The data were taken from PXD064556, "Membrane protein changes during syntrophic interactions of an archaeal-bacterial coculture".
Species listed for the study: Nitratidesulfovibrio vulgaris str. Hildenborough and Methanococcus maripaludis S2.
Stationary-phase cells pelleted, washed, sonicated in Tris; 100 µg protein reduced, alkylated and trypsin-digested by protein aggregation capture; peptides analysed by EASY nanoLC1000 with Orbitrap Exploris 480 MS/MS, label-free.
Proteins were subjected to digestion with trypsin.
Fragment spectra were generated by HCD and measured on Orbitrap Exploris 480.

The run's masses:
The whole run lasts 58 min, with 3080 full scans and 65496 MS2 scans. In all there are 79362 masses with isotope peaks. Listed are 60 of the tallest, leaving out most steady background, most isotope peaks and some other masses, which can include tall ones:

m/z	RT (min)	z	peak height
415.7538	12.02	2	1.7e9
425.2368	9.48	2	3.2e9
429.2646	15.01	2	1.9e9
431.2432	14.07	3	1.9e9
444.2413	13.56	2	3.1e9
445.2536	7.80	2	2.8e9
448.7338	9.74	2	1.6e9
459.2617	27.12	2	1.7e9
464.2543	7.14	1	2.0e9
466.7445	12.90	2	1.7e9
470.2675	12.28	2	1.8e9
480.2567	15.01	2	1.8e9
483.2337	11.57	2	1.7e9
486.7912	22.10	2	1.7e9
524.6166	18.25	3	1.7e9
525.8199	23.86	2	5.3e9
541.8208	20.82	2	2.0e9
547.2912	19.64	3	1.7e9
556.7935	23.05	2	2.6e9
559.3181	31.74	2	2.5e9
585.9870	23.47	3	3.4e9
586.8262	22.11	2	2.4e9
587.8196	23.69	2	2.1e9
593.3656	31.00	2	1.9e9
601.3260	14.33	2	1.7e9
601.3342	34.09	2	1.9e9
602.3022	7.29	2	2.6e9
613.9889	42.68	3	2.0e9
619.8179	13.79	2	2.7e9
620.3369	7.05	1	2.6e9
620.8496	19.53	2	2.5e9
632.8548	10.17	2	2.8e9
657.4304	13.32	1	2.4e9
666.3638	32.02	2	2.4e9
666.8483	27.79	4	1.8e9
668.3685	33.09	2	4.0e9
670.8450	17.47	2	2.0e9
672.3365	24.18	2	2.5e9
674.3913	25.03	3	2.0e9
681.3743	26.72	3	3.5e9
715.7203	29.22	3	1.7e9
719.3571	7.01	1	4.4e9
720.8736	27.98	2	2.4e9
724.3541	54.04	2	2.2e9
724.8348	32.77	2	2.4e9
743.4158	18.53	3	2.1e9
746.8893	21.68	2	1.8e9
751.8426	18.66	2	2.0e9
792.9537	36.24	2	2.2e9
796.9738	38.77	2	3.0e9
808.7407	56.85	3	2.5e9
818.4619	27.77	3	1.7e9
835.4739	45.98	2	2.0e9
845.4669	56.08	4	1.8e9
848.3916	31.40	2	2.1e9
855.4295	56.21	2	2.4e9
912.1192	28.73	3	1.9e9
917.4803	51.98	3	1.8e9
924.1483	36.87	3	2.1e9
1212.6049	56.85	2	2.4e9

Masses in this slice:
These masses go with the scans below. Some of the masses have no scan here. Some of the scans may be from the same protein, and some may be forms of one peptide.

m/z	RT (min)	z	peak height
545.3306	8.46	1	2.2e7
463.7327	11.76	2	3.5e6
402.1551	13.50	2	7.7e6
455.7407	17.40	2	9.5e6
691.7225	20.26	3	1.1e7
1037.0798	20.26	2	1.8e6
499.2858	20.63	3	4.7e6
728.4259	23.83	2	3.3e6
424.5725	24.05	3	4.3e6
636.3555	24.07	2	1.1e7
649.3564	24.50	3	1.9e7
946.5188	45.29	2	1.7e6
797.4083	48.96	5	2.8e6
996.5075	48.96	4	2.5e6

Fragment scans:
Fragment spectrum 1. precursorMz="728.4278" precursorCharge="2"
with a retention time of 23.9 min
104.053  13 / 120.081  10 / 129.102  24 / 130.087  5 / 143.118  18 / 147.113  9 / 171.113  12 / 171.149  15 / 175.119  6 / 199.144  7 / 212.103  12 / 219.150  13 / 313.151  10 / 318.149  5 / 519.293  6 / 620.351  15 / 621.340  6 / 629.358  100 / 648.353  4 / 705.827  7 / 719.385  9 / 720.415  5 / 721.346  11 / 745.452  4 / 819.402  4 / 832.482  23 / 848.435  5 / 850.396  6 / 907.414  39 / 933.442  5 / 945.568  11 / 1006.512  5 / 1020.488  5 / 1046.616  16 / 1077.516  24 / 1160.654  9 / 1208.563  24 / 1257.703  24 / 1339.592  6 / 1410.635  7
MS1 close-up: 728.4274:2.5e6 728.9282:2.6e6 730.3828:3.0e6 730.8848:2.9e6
Best hit: VVPNTISIDELKK, tentative, 50% / VVPNTISIEDLKK, tentative, 50%
From: anthranilate synthase (trpG, Q6LYI6), if the peptide is right
Fragment matches, assuming the first:
y1 +K: 147.113
y6: 745.452
y7 +S: 832.482
y8 +I: 945.568
y9 +T: 1046.616
y10 +N: 1160.654
y11 +P: 1257.703
y11++: 629.358
b2 +VV: 199.144
y1-H2O: 129.102
y1-NH3: 130.087
y11-H2O++: 620.351
a2: 171.149
int. PN: 212.103
int. PNT: 313.151
Likely co-fragmented peptide: AVM(ox)NNGGIAMMGIGESDSEKR/3 at m/z 728.34, with b2 171.113, y1 175.119, b3 318.149, y4 519.293, y6 721.346, y7 850.396, y8 907.414, y10 1077.516, y11 1208.563, y13 1410.635

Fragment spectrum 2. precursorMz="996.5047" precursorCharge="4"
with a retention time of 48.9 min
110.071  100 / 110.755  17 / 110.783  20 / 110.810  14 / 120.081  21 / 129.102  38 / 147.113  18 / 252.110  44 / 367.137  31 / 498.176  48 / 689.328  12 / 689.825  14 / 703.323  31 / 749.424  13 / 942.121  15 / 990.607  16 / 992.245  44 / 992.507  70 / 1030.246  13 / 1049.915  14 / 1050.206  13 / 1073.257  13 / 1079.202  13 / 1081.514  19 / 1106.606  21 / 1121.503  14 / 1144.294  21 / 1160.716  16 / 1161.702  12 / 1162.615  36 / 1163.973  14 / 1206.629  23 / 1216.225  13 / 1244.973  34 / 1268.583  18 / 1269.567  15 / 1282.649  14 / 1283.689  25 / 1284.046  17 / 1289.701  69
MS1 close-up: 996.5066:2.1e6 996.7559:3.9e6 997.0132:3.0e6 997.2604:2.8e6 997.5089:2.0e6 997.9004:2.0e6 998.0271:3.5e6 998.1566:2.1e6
Best hit: HNDMPIEGVQFHPESVLTEFEEKEGLKIIENFVK, fairly confident, 90%
From: anthranilate synthase (trpG, Q6LYI6)
Fragment matches:
y1 +K: 147.113
y6: 749.424
y8 +KI: 990.607
y10 +GL: 1160.716
y22++: 1289.701
y30+++: 1162.615
y33+++ +NDM: 1282.649
b2 +HN: 252.110
b3 +D: 367.137
b4 +M: 498.176
b10: 1121.503
b11 +F: 1268.583
b12++ +H: 703.323
y1-H2O: 129.102
precursor-NH3++++: 992.245
imm. H: 110.071
imm. F: 120.081

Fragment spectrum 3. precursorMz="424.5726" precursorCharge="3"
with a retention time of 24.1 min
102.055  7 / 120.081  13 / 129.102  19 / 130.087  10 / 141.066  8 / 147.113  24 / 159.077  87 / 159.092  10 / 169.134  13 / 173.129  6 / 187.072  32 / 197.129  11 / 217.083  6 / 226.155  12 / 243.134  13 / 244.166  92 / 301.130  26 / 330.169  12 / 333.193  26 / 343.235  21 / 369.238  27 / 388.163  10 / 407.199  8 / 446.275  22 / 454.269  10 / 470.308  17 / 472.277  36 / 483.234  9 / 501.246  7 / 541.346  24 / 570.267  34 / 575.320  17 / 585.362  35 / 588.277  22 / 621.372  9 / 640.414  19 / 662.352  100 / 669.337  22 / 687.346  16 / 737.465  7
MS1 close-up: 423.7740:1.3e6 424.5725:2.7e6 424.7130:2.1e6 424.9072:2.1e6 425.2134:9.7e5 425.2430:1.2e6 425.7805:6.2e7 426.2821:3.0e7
Best hit: YHSLSVLEVPK, confident, 99%
From: anthranilate synthase (trpG, Q6LYI6)
Fragment matches:
y1 +K: 147.113
y2 +P: 244.166
y3 +V: 343.235
y4 +E: 472.277
y5 +L: 585.362
b2 +YH: 301.130
b3 +S: 388.163
b4 +L: 501.246
b5 +S: 588.277
b6 +V: 687.346
y1-H2O: 129.102
y1-NH3: 130.087
y2-H2O: 226.155
y4-H2O: 454.269
b4-H2O: 483.234
b5-H2O: 570.267
b6-H2O: 669.337
int. VP-CO: 169.134
int. VP: 197.129
int. LE: 243.134
imm. E: 102.055

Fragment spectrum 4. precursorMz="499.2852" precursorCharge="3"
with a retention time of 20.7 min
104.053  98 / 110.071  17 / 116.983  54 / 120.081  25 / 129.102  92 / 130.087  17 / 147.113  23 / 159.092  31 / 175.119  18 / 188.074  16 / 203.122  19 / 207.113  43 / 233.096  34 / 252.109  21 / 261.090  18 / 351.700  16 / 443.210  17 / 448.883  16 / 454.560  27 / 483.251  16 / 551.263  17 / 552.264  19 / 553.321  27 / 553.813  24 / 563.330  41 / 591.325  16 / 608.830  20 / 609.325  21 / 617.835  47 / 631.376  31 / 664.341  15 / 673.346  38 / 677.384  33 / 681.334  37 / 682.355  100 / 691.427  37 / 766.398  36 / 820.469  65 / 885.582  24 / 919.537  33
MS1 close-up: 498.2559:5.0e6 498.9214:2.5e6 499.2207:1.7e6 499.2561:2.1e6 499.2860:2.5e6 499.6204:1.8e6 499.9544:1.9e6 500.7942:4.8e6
Best hit: SFKELTLSKDSLK, fairly confident, 90%
From: Uncharacterized protein (MMP0113, Q6M105)
Fragment matches:
y1 +K: 147.113
y6: 677.384
y11++: 631.376
y1-H2O: 129.102
y1-NH3: 130.087
a2: 207.113
imm. F: 120.081
Likely co-fragmented peptide: MEEWVEKYRPK/3 at m/z 498.92, with b2 261.090, y4 563.330, y5 691.427, y6 820.469, y7 919.537

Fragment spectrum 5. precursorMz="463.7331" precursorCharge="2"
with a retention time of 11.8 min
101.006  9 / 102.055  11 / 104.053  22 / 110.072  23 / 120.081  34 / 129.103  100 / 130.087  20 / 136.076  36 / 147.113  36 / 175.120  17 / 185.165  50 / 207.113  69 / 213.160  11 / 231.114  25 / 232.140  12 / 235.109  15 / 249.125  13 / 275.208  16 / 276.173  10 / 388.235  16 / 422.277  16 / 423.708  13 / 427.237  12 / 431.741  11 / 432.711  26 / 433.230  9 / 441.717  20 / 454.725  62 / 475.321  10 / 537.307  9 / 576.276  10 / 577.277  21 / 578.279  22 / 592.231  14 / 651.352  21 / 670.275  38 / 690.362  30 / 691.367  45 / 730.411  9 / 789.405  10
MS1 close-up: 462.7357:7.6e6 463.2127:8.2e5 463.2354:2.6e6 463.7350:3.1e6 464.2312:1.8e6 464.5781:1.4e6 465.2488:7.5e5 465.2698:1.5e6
Best hit: M(ox)DIEFKK, fairly confident, 90%
From: Uncharacterized protein (MMP0113, Q6M105)
Fragment matches:
y1 +K: 147.113
y2 +K: 275.208
y3 +F: 422.277
y1-H2O: 129.103
y1-NH3: 130.087
precursor-H2O++: 454.725
imm. E: 102.055
imm. M: 104.053
imm. F: 120.081

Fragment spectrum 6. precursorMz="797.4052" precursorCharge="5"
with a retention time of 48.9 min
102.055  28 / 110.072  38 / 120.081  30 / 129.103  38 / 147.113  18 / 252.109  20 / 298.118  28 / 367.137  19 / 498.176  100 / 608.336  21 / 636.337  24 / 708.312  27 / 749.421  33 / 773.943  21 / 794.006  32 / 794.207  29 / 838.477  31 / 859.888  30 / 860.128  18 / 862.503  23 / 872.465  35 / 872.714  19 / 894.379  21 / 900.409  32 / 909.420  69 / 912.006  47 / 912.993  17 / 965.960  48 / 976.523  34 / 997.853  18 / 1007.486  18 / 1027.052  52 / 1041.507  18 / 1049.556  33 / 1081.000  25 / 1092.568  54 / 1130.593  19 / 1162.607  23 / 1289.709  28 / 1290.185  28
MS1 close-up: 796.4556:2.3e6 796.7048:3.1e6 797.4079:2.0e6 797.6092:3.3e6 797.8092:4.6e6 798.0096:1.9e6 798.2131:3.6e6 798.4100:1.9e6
Same neutral mass as scan 2, in a different charge state and at about the same time. Recurring here: that scan's b2, b3, b4, y1, y6 and y30+++.
Best hit: HNDMPIEGVQFHPESVLTEFEEKEGLKIIENFVK, confident, 99%
From: anthranilate synthase (trpG, Q6LYI6)
Fragment matches:
y1 +K: 147.113
y5: 636.337
y6 +I: 749.421
y7 +I: 862.503
y13++: 773.943
y14++ +E: 838.477
y15++ +F: 912.006
y15+++: 608.336
y16++ +E: 976.523
y17++ +T: 1027.052
y22+++: 860.128
y27+++: 1049.556
y28+++ +E: 1092.568
y30+++ +PI: 1162.607
b2 +HN: 252.109
b3 +D: 367.137
b4 +M: 498.176
b5++ +P: 298.118
b6 +I: 708.312
b8 +EG: 894.379
b15++: 859.888
b16++ +V: 909.420
b17++ +L: 965.960
b19++ +TE: 1081.000
y1-H2O: 129.103
b16-H2O++: 900.409
b18-H2O++: 1007.486
precursor-NH3^5: 794.006
imm. E: 102.055
imm. H: 110.072
imm. F: 120.081
precursor-NH3^5 isotope: 794.207

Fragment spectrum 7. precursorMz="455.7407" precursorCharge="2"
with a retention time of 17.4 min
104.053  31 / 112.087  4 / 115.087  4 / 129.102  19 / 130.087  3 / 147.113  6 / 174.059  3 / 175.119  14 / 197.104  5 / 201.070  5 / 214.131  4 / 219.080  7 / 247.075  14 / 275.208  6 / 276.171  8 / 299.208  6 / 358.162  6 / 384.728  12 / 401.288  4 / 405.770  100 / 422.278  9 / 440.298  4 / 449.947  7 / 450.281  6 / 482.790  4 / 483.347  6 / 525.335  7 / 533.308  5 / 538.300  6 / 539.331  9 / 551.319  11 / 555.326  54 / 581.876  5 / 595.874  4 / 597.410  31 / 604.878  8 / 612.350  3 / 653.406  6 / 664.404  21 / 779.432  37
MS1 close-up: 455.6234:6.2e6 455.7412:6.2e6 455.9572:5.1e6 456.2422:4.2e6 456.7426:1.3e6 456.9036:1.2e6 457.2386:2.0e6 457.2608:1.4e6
Relative to scan 5, this peptide measures about 15.98 Da lighter. Shared peaks include scan 5's y1, y2 and y3.
Best hit: MDIEFKK, confident, 99%
From: Uncharacterized protein (MMP0113, Q6M105)
Fragment matches:
y1 +K: 147.113
y2 +K: 275.208
y3 +F: 422.278
y4 +E: 551.319
y5 +I: 664.404
y6 +D: 779.432
b2 +MD: 247.075
y1-H2O: 129.102
y1-NH3: 130.087
y4-H2O: 533.308
a2: 219.080
int. DIE: 358.162
imm. M: 104.053
Likely co-fragmented peptide: RAVLDGRPVIIR/3 at m/z 455.62, with y1 175.119, y3 401.288, b4 440.298, b5 555.326, y5 597.410, b6 612.350

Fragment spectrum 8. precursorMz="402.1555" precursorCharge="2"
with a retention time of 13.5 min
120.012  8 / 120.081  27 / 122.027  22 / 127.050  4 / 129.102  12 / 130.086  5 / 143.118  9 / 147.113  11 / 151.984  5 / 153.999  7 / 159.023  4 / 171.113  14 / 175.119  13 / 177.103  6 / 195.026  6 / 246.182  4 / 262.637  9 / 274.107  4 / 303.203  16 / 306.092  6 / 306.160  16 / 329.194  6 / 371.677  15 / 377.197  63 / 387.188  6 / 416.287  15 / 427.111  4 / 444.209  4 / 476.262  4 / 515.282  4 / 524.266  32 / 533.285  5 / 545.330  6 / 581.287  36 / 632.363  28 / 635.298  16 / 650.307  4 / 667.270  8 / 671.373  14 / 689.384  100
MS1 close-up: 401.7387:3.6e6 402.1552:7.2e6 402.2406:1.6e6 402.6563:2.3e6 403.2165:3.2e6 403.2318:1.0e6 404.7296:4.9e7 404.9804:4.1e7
Best hit: unassigned
Seems to contain ions of: LGSEIGVK/2 at m/z 401.74, with y1 147.113, b2 171.113, y2 246.182, y3 303.203, b4 387.188, y4 416.287, y5 545.330, y6 632.363, y7 689.384

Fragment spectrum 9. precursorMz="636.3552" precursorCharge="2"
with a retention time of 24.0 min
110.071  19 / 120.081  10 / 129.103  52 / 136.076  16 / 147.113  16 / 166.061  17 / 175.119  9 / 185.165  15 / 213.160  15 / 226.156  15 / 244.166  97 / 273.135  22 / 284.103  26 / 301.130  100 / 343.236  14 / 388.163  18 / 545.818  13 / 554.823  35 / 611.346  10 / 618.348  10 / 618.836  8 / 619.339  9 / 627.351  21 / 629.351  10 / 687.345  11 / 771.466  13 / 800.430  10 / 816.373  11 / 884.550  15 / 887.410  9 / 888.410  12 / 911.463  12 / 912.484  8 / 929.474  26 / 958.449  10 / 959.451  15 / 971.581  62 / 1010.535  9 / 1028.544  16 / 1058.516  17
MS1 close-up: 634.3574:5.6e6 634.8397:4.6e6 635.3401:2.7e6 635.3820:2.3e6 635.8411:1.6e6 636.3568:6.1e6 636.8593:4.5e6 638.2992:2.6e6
Same neutral mass as scan 3, at another charge and at about the same time. The peaks in common include that scan's b2, b3, b6, y1, y2 and y3.
Best hit: YHSLSVLEVPK, confident, 99%
From: anthranilate synthase (trpG, Q6LYI6)
Fragment matches:
y1 +K: 147.113
y2 +P: 244.166
y3 +V: 343.236
y7: 771.466
y8 +L: 884.550
y9 +S: 971.581
y10++ +H: 554.823
b2 +YH: 301.130
b3 +S: 388.163
b6 +LSV: 687.345
b7 +L: 800.430
b8 +E: 929.474
b9 +V: 1028.544
y1-H2O: 129.103
y2-H2O: 226.156
y10-H2O++: 545.818
b8-H2O: 911.463
b9-H2O: 1010.535
a2: 273.135
precursor-H2O++: 627.351
int. VL-CO: 185.165
int. VL: 213.160
imm. H: 110.071
imm. Y: 136.076

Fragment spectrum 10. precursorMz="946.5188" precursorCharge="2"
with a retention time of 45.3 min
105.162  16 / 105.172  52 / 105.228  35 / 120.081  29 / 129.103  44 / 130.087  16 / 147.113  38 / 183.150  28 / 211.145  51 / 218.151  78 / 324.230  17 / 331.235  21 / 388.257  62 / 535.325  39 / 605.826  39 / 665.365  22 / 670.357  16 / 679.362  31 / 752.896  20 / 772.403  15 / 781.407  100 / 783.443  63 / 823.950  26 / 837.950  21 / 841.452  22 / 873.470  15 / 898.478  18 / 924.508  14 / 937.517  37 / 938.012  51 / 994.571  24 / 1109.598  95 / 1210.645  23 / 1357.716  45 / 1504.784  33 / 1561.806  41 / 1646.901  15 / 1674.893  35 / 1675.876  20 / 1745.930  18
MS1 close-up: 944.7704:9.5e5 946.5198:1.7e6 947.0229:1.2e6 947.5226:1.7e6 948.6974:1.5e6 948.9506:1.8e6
Best hit: DAQK(ac)KLGDLDVALHQAK, doubtful, 25% / DAQK(ac)KGLDLDVALHQAK, doubtful, 15%
Fragment matches, assuming the first:
y1 +K: 147.113
y2 +A: 218.151
y9: 994.571
y10 +D: 1109.598
b7: 783.443
b8 +D: 898.478
b15: 1674.893
b15++: 837.950
b16 +A: 1745.930
b16++: 873.470
y1-H2O: 129.103
y1-NH3: 130.087
a15: 1646.901
precursor-H2O++: 937.517
precursor-NH3++: 938.012

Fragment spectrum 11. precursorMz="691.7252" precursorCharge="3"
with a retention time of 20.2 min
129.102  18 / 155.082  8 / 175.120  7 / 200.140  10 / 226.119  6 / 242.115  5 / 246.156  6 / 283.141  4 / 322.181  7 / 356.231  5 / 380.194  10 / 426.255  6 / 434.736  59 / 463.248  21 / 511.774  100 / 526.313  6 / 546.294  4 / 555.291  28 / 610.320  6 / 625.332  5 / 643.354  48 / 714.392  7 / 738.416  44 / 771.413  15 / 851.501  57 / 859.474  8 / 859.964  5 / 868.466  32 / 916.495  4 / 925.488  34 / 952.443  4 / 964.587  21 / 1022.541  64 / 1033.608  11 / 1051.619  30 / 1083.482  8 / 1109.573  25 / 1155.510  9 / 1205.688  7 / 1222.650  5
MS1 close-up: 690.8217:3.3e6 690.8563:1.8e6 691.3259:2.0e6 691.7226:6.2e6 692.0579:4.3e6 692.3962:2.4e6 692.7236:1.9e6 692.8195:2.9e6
Best hit: KLNPDGIIISPGPGAPENKR, confident, 99%
From: anthranilate synthase (trpG, Q6LYI6)
Fragment matches:
y1 +R: 175.120
y5: 643.354
y5++: 322.181
y6 +A: 714.392
y7 +G: 771.413
y8 +P: 868.466
y8++: 434.736
y9 +G: 925.488
y9++: 463.248
y10 +P: 1022.541
y10++: 511.774
y11 +S: 1109.573
y11++: 555.291
y12 +I: 1222.650
y17++: 859.474
y18++ +N: 916.495
b3 +KLN: 356.231
b6 +PDG: 625.332
b7 +I: 738.416
b8 +I: 851.501
b8++: 426.255
b9 +I: 964.587
b10 +S: 1051.619
b10++: 526.313
b12 +PG: 1205.688
b10-H2O: 1033.608
int. PG: 155.082
int. PGA: 226.119
int. SPG: 242.115
int. GPGA: 283.141
int. PGPGA: 380.194

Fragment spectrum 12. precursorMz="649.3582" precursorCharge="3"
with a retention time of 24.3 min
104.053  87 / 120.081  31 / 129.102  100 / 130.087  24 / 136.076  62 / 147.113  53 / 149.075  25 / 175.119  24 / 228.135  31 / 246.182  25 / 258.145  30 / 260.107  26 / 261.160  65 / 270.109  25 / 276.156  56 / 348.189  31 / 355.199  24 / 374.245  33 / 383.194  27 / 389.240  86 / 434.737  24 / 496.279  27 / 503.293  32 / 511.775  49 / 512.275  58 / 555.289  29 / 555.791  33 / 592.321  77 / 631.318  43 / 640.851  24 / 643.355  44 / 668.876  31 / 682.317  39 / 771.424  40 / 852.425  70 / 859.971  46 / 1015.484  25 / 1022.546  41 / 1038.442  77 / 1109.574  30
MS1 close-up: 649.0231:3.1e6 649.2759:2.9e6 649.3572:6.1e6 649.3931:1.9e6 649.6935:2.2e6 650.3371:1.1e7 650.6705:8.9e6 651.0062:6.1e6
Best hit: LNPDGIIISPGPGAPENKR selected as M+1, fairly confident, 90%
From: anthranilate synthase (trpG, Q6LYI6)
Fragment matches:
y1 +R: 175.119
y5: 643.355
y8++ +PGA: 434.737
y10 +PG: 1022.546
y10++: 511.775
y11 +S: 1109.574
y11++: 555.289
b2 +LN: 228.135
y10++ isotope: 512.275
y11++ isotope: 555.791

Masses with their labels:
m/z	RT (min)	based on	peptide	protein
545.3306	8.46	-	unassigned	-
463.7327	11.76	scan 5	M(ox)DIEFKK	Uncharacterized protein (Q6M105)
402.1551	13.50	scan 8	unassigned	-
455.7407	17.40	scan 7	MDIEFKK	Uncharacterized protein (Q6M105)
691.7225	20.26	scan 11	KLNPDGIIISPGPGAPENKR	trpG
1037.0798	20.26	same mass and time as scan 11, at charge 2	KLNPDGIIISPGPGAPENKR	trpG
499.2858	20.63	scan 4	SFKELTLSKDSLK	Uncharacterized protein (Q6M105)
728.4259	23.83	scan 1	VVPNTISIDELKK (only a guess)	trpG, if the peptide is right
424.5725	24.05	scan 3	YHSLSVLEVPK	trpG
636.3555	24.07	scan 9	YHSLSVLEVPK	trpG
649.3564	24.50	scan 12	LNPDGIIISPGPGAPENKR selected as M+1	trpG
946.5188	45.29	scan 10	DAQK(ac)KLGDLDVALHQAK (only a guess)	-
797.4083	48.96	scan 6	HNDMPIEGVQFHPESVLTEFEEKEGLKIIENFVK	trpG
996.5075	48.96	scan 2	HNDMPIEGVQFHPESVLTEFEEKEGLKIIENFVK	trpG

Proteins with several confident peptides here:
- Scans 2, 3, 6, 9, 11 and 12: 4 peptides of anthranilate synthase (trpG, Q6LYI6). These scans cover residues 39-58, 125-135 and 153-186 of its 198 residues. Scan 1 may belong here too.
- Scans 4, 5 and 7: 2 peptides of Uncharacterized protein (MMP0113, Q6M105). These scans cover residues 1-20 of its 269 residues.